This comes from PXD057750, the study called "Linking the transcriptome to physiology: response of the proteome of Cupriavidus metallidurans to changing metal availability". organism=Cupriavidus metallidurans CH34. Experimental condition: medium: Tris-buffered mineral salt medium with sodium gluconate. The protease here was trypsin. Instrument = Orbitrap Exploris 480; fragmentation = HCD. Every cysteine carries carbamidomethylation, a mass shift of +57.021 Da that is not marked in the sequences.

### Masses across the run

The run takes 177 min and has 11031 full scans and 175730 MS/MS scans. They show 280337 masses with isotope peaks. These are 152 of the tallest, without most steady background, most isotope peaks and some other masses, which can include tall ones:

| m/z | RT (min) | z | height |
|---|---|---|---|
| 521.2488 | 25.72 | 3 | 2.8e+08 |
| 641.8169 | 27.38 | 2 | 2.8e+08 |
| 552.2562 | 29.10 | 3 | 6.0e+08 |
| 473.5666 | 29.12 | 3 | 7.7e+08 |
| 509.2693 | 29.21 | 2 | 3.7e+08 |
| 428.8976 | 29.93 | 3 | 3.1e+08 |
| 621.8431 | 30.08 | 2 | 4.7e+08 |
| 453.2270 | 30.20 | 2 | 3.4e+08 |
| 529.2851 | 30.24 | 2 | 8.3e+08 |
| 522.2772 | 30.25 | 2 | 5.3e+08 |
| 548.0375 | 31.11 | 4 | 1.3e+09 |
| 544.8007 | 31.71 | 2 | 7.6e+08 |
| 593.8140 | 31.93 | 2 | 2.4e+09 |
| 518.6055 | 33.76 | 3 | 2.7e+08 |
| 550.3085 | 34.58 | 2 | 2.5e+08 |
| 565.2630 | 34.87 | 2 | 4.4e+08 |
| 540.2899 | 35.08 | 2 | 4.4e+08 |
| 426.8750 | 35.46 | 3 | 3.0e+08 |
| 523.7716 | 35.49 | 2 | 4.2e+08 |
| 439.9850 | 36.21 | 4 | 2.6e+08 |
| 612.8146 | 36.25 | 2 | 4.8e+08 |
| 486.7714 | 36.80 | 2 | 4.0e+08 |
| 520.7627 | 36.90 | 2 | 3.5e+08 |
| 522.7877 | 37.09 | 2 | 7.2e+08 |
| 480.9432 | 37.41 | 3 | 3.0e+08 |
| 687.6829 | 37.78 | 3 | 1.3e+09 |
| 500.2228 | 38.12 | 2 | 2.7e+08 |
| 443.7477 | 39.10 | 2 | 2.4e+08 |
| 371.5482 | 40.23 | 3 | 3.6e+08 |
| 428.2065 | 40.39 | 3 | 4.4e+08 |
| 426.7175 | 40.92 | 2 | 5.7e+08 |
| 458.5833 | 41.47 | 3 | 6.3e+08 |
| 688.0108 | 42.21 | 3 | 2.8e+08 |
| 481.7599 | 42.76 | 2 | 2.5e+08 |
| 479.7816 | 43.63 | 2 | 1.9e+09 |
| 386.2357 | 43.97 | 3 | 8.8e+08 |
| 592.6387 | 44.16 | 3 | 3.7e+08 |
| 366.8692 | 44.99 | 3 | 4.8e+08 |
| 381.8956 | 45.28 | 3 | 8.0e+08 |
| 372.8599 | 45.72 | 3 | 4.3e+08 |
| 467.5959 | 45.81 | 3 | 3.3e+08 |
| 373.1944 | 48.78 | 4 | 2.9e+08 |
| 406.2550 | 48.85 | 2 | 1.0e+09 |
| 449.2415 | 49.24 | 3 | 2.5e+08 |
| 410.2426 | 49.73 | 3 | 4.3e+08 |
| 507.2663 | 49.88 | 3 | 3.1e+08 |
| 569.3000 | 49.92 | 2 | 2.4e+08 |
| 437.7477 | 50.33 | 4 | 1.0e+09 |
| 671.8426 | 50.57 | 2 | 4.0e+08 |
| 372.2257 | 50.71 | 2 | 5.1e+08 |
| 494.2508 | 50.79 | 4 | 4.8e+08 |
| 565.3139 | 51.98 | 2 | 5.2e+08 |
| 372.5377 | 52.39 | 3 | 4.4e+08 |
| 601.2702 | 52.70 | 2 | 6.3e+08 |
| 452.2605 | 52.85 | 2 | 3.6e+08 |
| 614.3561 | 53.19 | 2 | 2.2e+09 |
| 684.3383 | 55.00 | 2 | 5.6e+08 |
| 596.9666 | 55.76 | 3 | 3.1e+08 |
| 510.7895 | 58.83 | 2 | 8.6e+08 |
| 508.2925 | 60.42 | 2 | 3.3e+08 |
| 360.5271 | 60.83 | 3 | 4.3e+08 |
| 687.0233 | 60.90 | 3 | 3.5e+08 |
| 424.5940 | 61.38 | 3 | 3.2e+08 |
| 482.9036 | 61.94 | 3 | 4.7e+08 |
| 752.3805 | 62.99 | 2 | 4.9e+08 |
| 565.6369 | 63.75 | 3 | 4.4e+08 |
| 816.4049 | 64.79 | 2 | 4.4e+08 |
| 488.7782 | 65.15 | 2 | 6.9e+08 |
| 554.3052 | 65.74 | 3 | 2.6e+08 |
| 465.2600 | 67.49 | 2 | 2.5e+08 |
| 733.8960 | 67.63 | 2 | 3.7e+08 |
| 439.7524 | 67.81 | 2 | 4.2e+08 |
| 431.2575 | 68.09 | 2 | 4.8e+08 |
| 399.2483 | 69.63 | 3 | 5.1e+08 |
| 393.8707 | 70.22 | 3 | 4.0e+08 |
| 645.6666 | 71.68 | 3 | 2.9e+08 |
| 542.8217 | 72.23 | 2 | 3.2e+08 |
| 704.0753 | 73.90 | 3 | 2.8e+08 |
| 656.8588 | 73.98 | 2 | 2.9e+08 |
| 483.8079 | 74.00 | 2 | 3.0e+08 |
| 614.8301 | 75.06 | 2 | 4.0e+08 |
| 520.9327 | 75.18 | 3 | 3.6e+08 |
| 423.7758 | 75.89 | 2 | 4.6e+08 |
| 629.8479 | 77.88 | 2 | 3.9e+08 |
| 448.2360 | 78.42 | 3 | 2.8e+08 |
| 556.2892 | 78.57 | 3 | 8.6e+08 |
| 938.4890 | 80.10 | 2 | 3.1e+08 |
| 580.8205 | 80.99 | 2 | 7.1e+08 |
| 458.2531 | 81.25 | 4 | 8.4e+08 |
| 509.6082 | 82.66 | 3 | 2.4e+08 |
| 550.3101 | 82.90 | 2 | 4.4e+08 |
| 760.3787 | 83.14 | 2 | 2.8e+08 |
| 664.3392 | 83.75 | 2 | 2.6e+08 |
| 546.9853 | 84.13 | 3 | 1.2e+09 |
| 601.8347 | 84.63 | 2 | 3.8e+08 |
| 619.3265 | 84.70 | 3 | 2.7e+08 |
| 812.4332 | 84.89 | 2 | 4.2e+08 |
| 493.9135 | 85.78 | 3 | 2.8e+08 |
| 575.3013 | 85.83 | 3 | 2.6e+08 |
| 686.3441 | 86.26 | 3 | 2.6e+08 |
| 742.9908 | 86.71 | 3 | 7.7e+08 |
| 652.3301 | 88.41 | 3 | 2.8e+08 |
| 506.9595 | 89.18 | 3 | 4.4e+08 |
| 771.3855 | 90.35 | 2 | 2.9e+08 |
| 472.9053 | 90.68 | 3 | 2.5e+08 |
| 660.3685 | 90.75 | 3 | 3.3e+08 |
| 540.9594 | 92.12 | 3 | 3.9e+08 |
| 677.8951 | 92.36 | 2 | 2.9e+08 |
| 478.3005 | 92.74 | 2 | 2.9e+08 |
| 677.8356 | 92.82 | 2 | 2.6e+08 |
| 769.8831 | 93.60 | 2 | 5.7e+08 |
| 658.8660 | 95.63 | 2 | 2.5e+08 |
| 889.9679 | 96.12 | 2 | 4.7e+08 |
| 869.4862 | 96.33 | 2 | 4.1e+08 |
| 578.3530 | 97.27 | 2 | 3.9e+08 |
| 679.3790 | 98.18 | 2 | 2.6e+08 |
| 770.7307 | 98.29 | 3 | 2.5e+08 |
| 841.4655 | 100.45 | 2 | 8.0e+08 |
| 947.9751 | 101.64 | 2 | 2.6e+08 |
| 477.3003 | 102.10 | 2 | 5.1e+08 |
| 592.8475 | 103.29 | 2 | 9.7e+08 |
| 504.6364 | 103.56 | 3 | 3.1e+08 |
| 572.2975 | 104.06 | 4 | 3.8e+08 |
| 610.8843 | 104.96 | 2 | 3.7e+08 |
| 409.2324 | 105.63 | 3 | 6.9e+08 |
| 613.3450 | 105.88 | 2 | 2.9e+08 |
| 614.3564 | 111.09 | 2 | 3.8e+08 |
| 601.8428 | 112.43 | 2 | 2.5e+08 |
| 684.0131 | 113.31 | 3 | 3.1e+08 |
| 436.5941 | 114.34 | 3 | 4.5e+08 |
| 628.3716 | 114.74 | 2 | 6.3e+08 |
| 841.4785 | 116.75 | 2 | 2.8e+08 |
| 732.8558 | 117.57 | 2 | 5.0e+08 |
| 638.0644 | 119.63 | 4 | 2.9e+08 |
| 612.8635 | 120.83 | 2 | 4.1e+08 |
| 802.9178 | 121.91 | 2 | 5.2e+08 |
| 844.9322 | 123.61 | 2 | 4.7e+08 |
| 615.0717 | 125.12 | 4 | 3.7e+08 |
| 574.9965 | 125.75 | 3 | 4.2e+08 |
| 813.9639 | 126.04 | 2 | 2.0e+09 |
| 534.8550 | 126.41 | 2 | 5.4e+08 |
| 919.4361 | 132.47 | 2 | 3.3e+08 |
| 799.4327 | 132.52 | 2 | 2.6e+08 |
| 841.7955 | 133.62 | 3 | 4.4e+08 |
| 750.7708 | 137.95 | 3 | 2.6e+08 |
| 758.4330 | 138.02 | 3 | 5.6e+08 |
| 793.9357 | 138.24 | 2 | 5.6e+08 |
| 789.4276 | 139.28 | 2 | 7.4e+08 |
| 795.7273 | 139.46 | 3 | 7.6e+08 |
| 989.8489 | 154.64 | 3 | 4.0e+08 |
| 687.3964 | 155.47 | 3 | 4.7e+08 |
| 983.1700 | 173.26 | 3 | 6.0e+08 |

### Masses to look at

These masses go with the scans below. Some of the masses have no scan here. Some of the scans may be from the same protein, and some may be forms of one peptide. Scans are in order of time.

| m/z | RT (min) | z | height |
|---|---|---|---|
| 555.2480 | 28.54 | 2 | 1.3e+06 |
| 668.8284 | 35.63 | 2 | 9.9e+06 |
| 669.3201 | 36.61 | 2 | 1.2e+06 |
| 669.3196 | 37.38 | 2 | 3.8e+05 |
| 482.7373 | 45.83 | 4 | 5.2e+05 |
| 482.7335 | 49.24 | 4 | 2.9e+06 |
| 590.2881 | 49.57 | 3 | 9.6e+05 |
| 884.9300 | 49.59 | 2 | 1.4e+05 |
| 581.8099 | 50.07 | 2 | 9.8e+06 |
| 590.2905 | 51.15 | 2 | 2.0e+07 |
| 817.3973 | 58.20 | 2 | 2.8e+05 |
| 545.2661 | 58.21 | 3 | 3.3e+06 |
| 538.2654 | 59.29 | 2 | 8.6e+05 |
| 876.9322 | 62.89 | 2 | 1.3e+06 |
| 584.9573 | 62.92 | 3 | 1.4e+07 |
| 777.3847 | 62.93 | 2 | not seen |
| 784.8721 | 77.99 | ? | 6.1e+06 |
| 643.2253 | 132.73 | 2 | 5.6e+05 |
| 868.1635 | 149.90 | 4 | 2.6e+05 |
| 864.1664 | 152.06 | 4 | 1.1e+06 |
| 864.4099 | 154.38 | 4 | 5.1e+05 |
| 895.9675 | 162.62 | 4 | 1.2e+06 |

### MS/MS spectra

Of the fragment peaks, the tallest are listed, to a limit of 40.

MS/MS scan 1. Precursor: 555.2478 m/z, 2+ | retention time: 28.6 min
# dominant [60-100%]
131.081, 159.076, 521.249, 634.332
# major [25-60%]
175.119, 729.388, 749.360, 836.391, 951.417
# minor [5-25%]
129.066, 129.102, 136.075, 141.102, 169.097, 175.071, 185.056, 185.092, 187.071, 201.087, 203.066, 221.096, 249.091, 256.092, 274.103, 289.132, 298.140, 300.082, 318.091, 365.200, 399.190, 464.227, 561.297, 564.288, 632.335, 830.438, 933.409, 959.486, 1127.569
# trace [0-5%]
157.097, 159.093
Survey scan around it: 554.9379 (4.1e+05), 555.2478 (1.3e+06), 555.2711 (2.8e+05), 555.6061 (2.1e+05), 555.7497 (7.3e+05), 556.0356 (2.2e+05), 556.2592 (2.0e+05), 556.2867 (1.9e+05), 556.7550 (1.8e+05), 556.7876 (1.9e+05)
Peak assignments: a2 at 131.08 | b2 at 159.08 | int DS-CO at 175.07 | y1 at 175.12 | int DS-H2O at 185.06 | int AD at 187.07 | int DS at 203.07 | b3-H2O at 256.09 | b3 at 274.10 | y2-NH3 at 289.13 | int DSD-H2O at 300.08 | int DSD at 318.09 | y4 at 464.23 | y5 at 521.25 | y6 at 634.33 | y7 at 749.36 | y8 at 836.39 | y9-H2O at 933.41 | y9 at 951.42
Best candidate: SADSDLGGTMR (very high, 99%)

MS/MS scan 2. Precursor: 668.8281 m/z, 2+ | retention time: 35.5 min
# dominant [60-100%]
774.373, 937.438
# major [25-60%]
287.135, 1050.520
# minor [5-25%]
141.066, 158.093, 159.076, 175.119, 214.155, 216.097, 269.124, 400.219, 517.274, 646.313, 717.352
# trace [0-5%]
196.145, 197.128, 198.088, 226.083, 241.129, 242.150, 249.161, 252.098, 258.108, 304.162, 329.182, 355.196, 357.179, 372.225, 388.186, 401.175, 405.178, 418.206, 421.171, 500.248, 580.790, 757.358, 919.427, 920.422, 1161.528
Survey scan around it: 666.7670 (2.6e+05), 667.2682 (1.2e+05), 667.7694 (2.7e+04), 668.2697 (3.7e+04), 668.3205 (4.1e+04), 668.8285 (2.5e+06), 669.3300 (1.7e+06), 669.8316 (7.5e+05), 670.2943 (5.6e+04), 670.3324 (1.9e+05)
Peak assignments: b2-H2O at 141.07 | y1-NH3 at 158.09 | b2 at 159.08 | y1 at 175.12 | int SQ-H2O at 198.09 | int QI-CO at 214.16 | int SQ at 216.10 | int QI at 242.15 | int GAE at 258.11 | b3-H2O at 269.12 | b3 at 287.14 | y2 at 304.16 | int SQI at 329.18 | int GAEV at 357.18 | a4 at 372.23 | b4 at 400.22 | y3-NH3 at 401.18 | y3 at 418.21 | int YGAE at 421.17 | y4-NH3 at 500.25 | y4 at 517.27 | y10-H2O^2 at 580.79 | y5 at 646.31 | y6 at 717.35 | y7 at 774.37 | y8-H2O at 919.43 | y8 at 937.44 | y9 at 1050.52
Best candidate: ASQIYGAEVNER (very high, 99%)

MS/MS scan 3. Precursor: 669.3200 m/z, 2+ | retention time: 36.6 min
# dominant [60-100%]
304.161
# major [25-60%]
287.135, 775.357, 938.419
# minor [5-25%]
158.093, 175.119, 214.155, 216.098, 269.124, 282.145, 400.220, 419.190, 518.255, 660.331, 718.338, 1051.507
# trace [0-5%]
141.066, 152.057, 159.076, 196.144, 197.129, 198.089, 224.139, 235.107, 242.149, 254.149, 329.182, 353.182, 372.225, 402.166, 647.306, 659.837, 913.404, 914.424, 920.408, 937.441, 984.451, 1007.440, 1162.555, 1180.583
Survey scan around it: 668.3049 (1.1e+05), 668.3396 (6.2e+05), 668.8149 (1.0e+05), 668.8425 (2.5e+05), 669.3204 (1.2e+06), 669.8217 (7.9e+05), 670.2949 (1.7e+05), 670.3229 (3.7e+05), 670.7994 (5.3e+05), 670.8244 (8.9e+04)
Against scan 2, this peptide measures about 0.98 Da heavier. Recurring here: that scan's b2, b3, b4, y1 and y2. Shifted by that mass: scan 2's y3 to 419.19, y4 to 518.26, y5 to 647.31, y6 to 718.34, y7 to 775.36.
Peak assignments: b2-H2O at 141.07 | y1-NH3 at 158.09 | b2 at 159.08 | y1 at 175.12 | int SQ-H2O at 198.09 | int QI-CO at 214.16 | int SQ at 216.10 | int QI at 242.15 | b3-H2O at 269.12 | b3 at 287.14 | y2 at 304.16 | int SQI at 329.18 | a4 at 372.23 | b4 at 400.22 | y3-NH3 at 402.17 | y3 at 419.19 | y4 at 518.26 | y5 at 647.31 | y6 at 718.34 | y7 at 775.36 | y8-H2O at 920.41 | y8 at 938.42 | y9 at 1051.51
Best candidate: ASQIYGAEVN(+0.98)ER (very high, 99%)

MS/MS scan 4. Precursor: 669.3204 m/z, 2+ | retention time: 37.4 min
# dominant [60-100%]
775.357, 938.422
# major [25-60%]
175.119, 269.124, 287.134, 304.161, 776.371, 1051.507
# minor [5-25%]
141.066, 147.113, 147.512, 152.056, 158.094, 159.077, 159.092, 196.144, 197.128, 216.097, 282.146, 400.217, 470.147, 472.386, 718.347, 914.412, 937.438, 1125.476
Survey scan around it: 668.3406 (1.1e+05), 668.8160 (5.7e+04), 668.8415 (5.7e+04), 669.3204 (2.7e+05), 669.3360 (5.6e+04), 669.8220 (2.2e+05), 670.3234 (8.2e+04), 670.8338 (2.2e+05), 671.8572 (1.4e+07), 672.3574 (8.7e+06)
Same precursor as scan 3. The peaks in common include scan 3's b3, b4, y1, y2, y6, y7, y8 and y9.
Peak assignments: b2-H2O at 141.07 | y1-NH3 at 158.09 | b2 at 159.08 | y1 at 175.12 | int SQ at 216.10 | b3-H2O at 269.12 | b3 at 287.13 | y2 at 304.16 | b4 at 400.22 | y6 at 718.35 | y7 at 775.36 | y8 at 938.42 | y9 at 1051.51
Best candidate: ASQIYGAEVN(+0.98)ER (very high, 99%)

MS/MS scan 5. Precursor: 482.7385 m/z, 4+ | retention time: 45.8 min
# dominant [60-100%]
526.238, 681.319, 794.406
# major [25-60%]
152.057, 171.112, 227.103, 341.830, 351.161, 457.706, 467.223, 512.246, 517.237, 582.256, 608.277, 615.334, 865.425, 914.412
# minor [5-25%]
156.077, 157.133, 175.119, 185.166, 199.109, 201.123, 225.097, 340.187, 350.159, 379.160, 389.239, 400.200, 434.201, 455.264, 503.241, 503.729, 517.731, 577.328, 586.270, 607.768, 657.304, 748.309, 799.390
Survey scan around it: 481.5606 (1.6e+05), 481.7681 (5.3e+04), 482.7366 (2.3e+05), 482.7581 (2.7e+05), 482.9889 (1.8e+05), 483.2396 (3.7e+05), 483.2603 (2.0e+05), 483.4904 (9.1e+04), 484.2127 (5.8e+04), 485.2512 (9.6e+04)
Peak assignments: int PEL at 340.19 | b8^3 at 351.16 | y3 at 389.24 | b6^2 at 400.20 | b7^2 at 457.71 | b8-H2O^2 at 517.24 | b8-NH3^2 at 517.73 | b8^2 at 526.24 | b4 at 586.27 | b9^2 at 607.77 | y5 at 615.33 | b10^2 at 657.30 | b6 at 799.39 | b7 at 914.41
Best candidate: HRYEVNN(+0.98)HYVPELEK (high, 90%) / HRYEVN(+0.98)NHYVPELEK (very low, 10%)
These differ only in where the modification sits.

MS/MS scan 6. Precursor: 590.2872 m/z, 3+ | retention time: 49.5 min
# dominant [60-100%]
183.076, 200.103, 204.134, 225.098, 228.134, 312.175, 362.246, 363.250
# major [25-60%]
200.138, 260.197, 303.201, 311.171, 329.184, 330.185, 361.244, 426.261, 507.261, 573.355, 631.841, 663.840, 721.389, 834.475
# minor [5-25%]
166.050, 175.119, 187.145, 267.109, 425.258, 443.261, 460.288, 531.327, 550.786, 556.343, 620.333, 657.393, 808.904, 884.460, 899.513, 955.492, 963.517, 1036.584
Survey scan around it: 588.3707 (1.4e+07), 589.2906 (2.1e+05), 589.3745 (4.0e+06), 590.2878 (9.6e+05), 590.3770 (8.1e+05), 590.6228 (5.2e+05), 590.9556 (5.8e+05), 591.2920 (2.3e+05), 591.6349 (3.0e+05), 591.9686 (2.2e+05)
Peak assignments: b2-NH3 at 183.08 | b2 at 200.10 | y2 at 204.13 | y3 at 303.20 | y5-CH4SO at 443.26 | y5 at 507.26 | y10^2 at 550.79 | y6-CH4SO at 556.34 | y12-CH4SO^2 at 631.84 | y7-CH4SO at 657.39 | y12^2 at 663.84 | y7 at 721.39 | y8 at 834.48 | y9-CH4SO at 899.51 | y9 at 963.52 | y10-CH4SO at 1036.58
Best candidate: AQENPEHEITIGM(+15.99)VGK (very high, 99%)
Apparently also in the isolation window: SHFAEQLATDHAALTR [z=3] - y1 at 175.12 | b2 at 225.10 | y4 at 460.29 | y5 at 531.33 | y8 at 884.46 | y9 at 955.49

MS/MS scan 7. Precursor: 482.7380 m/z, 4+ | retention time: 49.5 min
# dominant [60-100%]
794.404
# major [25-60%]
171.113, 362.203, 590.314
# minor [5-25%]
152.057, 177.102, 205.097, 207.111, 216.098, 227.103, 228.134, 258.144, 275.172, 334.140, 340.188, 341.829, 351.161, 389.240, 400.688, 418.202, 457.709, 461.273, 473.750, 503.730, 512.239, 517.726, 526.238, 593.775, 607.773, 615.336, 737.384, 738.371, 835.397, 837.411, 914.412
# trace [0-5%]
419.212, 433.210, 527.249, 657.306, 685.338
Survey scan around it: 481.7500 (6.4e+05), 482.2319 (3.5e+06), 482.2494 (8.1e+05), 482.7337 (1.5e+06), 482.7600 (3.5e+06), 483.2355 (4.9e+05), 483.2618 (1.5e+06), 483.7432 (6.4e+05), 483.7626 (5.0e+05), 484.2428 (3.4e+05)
The same precursor as scan 5, but 4 min later. A modification may sit on another residue here, which would move the fragments between the two sites. Recurring here: that scan's b7, b7^2, b8^2, b8^3, b9^2, b10^2, y3 and y5.
Peak assignments: y2-H2O at 258.14 | int PEL at 340.19 | b8^3 at 351.16 | y3 at 389.24 | b6^2 at 400.69 | b7^2 at 457.71 | b8-NH3^2 at 517.73 | b8^2 at 526.24 | b9^2 at 607.77 | y5 at 615.34 | b10^2 at 657.31 | b5 at 685.34 | b7 at 914.41
Best candidate: HRYEVN(+0.98)NHYVPELEK (high, 85%) / HRYEVNN(+0.98)HYVPELEK (very low, 10%)
These differ only in where the modification sits.

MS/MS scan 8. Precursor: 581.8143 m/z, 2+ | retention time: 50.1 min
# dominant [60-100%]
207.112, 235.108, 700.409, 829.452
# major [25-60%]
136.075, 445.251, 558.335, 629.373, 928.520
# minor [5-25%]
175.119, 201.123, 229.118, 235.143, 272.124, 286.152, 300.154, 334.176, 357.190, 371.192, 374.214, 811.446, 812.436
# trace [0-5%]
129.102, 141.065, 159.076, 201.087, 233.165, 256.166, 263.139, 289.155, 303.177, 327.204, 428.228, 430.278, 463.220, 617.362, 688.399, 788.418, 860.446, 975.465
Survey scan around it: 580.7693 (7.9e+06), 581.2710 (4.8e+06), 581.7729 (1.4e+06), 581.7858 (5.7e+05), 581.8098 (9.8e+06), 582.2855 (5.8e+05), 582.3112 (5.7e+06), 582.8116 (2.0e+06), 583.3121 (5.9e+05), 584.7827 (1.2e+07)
Peak assignments: Y immonium at 136.08 | y1 at 175.12 | int EA at 201.09 | int VE-CO at 201.12 | a2 at 207.11 | int VE at 229.12 | b2 at 235.11 | int YV-CO at 235.14 | int AAL at 256.17 | int YV at 263.14 | int EAA at 272.12 | y2-NH3 at 286.15 | int VEA at 300.15 | y2 at 303.18 | int AALA at 327.20 | b3 at 334.18 | y3-NH3 at 357.19 | int VEAA at 371.19 | y3 at 374.21 | y4-NH3 at 428.23 | y4 at 445.25 | b4 at 463.22 | y5 at 558.34 | y6 at 629.37 | y7 at 700.41 | y8-H2O at 811.45 | y8 at 829.45 | b9 at 860.45 | y9 at 928.52
Best candidate: AYVEAALAAQR (very high, 99%)

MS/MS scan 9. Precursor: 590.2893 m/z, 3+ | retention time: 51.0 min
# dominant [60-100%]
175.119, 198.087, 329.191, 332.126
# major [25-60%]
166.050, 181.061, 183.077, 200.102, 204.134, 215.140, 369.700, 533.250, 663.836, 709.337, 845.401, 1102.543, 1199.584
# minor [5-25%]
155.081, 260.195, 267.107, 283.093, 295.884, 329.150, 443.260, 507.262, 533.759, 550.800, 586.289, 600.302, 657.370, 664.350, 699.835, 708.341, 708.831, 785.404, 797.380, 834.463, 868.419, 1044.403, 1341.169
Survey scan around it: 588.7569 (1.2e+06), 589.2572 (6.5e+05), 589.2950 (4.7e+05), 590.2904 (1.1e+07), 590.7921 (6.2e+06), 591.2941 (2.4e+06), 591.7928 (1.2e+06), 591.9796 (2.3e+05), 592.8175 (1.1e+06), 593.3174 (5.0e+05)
The same precursor as scan 6. Shared peaks include scan 6's b2, y2, y5, y8 and y12^2.
Peak assignments: b2-NH3 at 183.08 | b2 at 200.10 | y2 at 204.13 | b3 at 329.15 | y5-CH4SO at 443.26 | y5 at 507.26 | y10^2 at 550.80 | y12^2 at 663.84 | y8 at 834.46
Best candidate: AQENPEHEITIGM(+15.99)VGK (high, 90%)

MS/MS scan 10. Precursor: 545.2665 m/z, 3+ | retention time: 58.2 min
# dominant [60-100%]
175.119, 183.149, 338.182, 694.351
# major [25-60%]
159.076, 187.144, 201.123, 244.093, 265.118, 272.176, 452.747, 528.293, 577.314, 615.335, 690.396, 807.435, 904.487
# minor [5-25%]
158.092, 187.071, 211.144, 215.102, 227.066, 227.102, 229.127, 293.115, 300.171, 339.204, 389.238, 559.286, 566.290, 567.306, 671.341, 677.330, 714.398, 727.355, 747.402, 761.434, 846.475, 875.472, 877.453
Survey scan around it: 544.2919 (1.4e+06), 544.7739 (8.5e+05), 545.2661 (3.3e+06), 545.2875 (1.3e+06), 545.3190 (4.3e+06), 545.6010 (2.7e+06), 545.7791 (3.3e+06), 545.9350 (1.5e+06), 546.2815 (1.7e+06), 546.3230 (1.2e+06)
Peak assignments: a2 at 265.12 | b2 at 293.12 | y3 at 389.24 | y5 at 615.34 | y11^2 at 671.34 | y6 at 714.40 | y12-NH3^2 at 727.36 | y7 at 877.45
Best candidate: YEVNNHYVPELEK (high, 90%)
Apparently also in the isolation window: GEPIQLDYR [z=2] - y1 at 175.12 | b2 at 187.07 | y2 at 338.18 | y4 at 566.29 | y5 at 694.35 | y6 at 807.44 | y7 at 904.49

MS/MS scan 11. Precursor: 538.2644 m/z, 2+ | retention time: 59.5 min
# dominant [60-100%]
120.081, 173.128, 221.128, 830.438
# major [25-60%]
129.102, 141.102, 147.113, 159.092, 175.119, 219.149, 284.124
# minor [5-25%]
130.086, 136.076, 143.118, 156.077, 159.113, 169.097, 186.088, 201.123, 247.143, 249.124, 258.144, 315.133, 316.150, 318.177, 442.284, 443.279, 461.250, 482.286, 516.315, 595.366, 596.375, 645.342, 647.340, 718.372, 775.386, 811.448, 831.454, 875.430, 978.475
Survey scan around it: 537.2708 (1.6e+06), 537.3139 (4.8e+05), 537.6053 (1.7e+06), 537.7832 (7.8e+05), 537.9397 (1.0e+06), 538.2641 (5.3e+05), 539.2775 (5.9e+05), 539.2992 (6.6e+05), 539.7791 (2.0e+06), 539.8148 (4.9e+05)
Peak assignments: y1-H2O at 129.10 | y1-NH3 at 130.09 | a2 at 141.10 | y1 at 147.11 | W immonium at 159.09 | b2 at 169.10 | y2-NH3 at 258.14 | b3 at 284.12 | int DLS at 316.15 | y3 at 461.25 | y6-NH3 at 775.39 | y8 at 978.48
Best candidate: PADLSMWQK (very high, 99%)

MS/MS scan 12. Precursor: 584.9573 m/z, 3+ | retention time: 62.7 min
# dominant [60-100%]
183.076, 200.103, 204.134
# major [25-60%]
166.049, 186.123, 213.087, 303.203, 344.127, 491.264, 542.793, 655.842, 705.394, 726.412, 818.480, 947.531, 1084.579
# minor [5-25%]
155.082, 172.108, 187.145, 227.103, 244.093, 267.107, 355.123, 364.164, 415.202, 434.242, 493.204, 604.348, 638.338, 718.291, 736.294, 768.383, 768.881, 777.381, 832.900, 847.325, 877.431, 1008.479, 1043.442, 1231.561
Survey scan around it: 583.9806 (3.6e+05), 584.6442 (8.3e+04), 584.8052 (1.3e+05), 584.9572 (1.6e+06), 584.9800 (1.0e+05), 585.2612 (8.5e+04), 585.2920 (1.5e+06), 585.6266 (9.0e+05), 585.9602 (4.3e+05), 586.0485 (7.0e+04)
Against scan 6, the neutral mass is about 15.99 Da lighter. Recurring here: that scan's b2, y2 and y3. Shifted by that mass, divided by the ion's charge: that scan's y5 to 491.26, y7 to 705.39, y8 to 818.48, y10^2 to 542.79, y12^2 to 655.84.
Peak assignments: a2 at 172.11 | b2-NH3 at 183.08 | y2-H2O at 186.12 | b2 at 200.10 | y2 at 204.13 | int PE at 227.10 | int EN at 244.09 | int EH at 267.11 | y3 at 303.20 | y4 at 434.24 | y5 at 491.26 | int PEHE at 493.20 | y10^2 at 542.79 | y6 at 604.35 | y12^2 at 655.84 | y7 at 705.39 | y14-H2O^2 at 768.38 | y14-H2O^2 iso1 at 768.88 | y14^2 at 777.38 | y8 at 818.48 | y15-NH3^2 at 832.90 | y10 at 1084.58
Best candidate: AQENPEHEITIGMVGK (very high, 99%)

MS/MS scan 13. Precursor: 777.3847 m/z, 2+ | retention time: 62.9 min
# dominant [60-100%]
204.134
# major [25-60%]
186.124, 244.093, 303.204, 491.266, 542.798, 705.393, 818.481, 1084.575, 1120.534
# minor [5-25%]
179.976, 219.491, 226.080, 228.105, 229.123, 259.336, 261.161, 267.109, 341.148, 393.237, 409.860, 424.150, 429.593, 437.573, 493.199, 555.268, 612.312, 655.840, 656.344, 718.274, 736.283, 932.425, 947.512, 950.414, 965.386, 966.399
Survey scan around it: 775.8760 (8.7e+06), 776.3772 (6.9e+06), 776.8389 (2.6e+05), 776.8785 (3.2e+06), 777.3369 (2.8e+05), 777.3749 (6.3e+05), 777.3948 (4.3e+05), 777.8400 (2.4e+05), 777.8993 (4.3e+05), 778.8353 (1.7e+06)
Compared with scan 12, the neutral mass is about 199.10 Da lighter. Recurring here: scan 12's y2, y3, y5, y7, y8, y10, y10^2 and y12^2.
Peak assignments: y2-H2O at 186.12 | y2 at 204.13 | b2-H2O at 226.08 | b2 at 244.09 | int EH at 267.11 | y3 at 303.20 | b3 at 341.15 | y5 at 491.27 | y10^2 at 542.80 | y12^2 at 655.84 | y12^2 iso1 at 656.34 | y7 at 705.39 | b6-H2O at 718.27 | b6 at 736.28 | y8 at 818.48 | b8-H2O at 932.43 | y9 at 947.51 | b8 at 950.41 | y10 at 1084.58 | b10 at 1120.53
Best candidate: ENPEHEITIGMVGK (very high, 99%)

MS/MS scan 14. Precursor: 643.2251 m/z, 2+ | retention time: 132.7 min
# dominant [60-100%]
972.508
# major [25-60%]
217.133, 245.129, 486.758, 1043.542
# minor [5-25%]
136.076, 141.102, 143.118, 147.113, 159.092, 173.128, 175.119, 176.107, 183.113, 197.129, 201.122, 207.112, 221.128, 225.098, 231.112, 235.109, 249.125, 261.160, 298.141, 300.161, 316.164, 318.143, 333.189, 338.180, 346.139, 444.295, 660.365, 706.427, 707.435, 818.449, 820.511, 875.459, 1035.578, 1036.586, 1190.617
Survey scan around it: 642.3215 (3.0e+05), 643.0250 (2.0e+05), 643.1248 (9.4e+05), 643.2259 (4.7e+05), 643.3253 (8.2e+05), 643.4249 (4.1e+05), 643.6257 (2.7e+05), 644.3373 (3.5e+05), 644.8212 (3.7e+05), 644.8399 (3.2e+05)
Peak assignments: none
Best candidate: unknown

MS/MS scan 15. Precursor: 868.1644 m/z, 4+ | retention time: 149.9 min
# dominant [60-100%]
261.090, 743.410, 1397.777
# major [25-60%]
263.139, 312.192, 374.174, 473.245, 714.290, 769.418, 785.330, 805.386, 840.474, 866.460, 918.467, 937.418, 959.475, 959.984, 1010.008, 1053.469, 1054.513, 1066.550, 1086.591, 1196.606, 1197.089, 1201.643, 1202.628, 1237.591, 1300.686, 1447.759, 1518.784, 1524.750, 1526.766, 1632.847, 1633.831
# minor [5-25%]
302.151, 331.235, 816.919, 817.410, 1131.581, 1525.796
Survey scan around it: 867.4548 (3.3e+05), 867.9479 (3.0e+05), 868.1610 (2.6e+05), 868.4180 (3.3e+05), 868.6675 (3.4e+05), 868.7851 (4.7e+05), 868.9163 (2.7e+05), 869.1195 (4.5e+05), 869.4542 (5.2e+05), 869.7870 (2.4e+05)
Peak assignments: b7 at 714.29 | b8 at 785.33 | y6 at 805.39 | y7 at 918.47 | y10 at 1201.64 | y12 at 1397.78
Best candidate: HVASM(+15.99)GDANSTEFNLDTEHPVVALITEWVDR (low, 60%)

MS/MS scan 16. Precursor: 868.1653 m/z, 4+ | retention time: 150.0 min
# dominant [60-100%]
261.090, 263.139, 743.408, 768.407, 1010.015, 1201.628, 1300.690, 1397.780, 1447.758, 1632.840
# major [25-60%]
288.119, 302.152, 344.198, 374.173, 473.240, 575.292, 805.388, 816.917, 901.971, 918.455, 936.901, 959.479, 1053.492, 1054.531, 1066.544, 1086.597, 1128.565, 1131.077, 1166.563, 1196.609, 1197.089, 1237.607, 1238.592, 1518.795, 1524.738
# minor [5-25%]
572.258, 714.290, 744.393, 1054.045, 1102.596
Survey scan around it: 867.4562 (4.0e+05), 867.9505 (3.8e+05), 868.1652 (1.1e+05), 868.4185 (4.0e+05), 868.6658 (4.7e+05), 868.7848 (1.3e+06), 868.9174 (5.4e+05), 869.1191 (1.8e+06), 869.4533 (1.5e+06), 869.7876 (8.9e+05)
Peak assignments: y4 at 575.29 | b7 at 714.29 | y6 at 805.39 | y7 at 918.46 | y18^2 at 1054.05 | y9 at 1102.60 | y12 at 1397.78
Best candidate: HVASM(+15.99)GDANSTEFNLDTEHPVVALITEWVDR (low, 60%)

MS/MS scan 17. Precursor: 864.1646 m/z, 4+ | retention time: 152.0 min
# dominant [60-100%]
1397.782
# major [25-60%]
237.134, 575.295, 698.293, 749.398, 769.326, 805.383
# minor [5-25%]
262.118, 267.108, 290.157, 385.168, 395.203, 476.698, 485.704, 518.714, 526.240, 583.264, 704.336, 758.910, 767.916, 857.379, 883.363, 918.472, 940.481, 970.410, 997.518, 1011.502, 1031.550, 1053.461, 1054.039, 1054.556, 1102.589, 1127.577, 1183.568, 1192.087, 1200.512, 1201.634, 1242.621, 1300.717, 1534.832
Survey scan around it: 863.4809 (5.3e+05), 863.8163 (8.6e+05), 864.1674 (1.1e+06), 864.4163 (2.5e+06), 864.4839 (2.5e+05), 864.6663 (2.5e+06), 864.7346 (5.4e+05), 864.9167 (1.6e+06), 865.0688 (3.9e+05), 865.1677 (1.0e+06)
Peak assignments: b2 at 237.13 | int FN at 262.12 | int EH at 267.11 | b3-H2O at 290.16 | b8^2 at 385.17 | b4 at 395.20 | b10-H2O^2 at 476.70 | b10^2 at 485.70 | b5 at 526.24 | y4 at 575.30 | b6 at 583.26 | b7 at 698.29 | y5 at 704.34 | y13-H2O^2 at 758.91 | y13^2 at 767.92 | b8 at 769.33 | y6 at 805.38 | b9 at 883.36 | y7 at 918.47 | y16^2 at 940.48 | b10 at 970.41 | y8 at 1031.55 | y18^2 at 1054.04 | y9 at 1102.59 | y19^2 at 1127.58 | y20-NH3^2 at 1183.57 | y20^2 at 1192.09 | b12 at 1200.51 | y10 at 1201.63 | y21^2 at 1242.62 | y11 at 1300.72 | y12 at 1397.78 | y13 at 1534.83
Best candidate: HVASMGDANSTEFNLDTEHPVVALITEWVDR (very high, 99%)

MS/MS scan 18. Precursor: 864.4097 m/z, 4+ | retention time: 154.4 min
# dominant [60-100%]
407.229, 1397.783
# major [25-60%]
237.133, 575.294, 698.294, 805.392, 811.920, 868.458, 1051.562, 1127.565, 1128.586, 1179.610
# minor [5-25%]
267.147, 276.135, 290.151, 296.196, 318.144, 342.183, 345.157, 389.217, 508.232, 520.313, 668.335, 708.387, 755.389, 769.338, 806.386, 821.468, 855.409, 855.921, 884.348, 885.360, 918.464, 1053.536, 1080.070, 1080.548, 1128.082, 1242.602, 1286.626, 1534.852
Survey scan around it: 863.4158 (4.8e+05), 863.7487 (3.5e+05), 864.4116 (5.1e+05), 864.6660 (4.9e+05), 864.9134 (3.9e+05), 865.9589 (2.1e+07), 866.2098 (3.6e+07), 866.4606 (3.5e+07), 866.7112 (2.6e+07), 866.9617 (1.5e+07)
Relative to scan 17, the neutral mass is about 0.98 Da heavier. The peaks in common include scan 17's b8, y4, y6, y7, y12, y13, y19^2 and y21^2. Moved by the same mass: that scan's b9 to 884.35.
Peak assignments: b2 at 237.13 | y2 at 290.15 | int PVV at 296.20 | y3 at 389.22 | b5-H2O at 508.23 | y4 at 575.29 | b7 at 698.29 | b8 at 769.34 | y6 at 805.39 | b9 at 884.35 | y7 at 918.46 | y19^2 at 1127.57 | y21^2 at 1242.60 | y12 at 1397.78 | y13 at 1534.85
Best candidate: HVASMGDAN(+0.98)STEFNLDTEHPVVALITEWVDR (low, 50%) / HVASMGDANSTEFN(+0.98)LDTEHPVVALITEWVDR (very low, 35%)

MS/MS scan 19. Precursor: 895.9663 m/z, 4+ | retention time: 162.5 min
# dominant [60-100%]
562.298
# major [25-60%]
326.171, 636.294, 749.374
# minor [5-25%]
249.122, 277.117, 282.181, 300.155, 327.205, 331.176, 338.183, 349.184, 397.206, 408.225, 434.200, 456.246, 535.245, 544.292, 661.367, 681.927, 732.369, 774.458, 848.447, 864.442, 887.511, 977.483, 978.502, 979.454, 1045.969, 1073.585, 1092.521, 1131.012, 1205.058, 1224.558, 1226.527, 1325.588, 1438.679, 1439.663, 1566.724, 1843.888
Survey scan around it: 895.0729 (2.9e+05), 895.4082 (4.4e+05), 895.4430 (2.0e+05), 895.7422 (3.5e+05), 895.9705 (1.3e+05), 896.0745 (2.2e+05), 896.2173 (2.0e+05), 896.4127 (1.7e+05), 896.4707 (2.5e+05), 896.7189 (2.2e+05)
Peak assignments: int LDA at 300.16 | int PLD at 326.17 | b3 at 327.21 | int PLDA at 397.21 | y4 at 408.23 | b4 at 456.25 | y6 at 562.30 | y7 at 661.37 | y8 at 774.46 | b17^2 at 979.45 | y11 at 1073.59
Best candidate: VNIEYIDSEELESGHLEVLQPLDAILVPGGFGK (high, 90%)

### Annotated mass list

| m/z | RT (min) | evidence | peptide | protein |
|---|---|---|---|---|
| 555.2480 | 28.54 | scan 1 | SADSDLGGTMR | pyrG |
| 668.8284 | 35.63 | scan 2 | ASQIYGAEVNER | pyrG |
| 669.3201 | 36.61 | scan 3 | ASQIYGAEVN(+0.98)ER | pyrG |
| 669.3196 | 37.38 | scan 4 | ASQIYGAEVN(+0.98)ER | pyrG |
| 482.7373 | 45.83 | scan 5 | HRYEVNN(+0.98)HYVPELEK (site uncertain) | pyrG |
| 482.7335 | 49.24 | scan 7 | HRYEVN(+0.98)NHYVPELEK (site uncertain) | pyrG |
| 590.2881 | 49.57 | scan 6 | AQENPEHEITIGM(+15.99)VGK | pyrG |
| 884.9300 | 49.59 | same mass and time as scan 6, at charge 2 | AQENPEHEITIGM(+15.99)VGK | pyrG |
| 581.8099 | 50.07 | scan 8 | AYVEAALAAQR | pyrG |
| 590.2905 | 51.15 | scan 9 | AQENPEHEITIGM(+15.99)VGK | pyrG |
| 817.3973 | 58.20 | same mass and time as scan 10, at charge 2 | YEVNNHYVPELEK | pyrG |
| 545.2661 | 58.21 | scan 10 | YEVNNHYVPELEK | pyrG |
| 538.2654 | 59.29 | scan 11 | PADLSMWQK | pyrG |
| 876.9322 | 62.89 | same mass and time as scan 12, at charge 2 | AQENPEHEITIGMVGK | pyrG |
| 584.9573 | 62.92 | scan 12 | AQENPEHEITIGMVGK | pyrG |
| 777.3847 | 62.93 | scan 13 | ENPEHEITIGMVGK | pyrG |
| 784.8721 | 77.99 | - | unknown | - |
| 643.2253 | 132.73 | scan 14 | unknown | - |
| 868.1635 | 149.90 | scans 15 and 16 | HVASM(+15.99)GDANSTEFNLDTEHPVVALITEWVDR (uncertain) | pyrG, if the peptide is right |
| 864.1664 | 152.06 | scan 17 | HVASMGDANSTEFNLDTEHPVVALITEWVDR | pyrG |
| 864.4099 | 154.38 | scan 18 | HVASMGDAN(+0.98)STEFNLDTEHPVVALITEWVDR (uncertain) | pyrG |
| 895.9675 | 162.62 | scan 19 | VNIEYIDSEELESGHLEVLQPLDAILVPGGFGK | pyrG |

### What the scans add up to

- Scans 1, 2, 3, 4, 5, 6, 7, 8, 9, 10, 11, 12, 13, 17, 18 and 19: 10 peptides of CTP synthase (pyrG, Q1LPI8). These scans cover residues 274-282, 286-301, 327-359, 396-426, 434-444, 458-469, 472-486 and 536-546 of its 549 residues. Scans 15 and 16 may belong here too.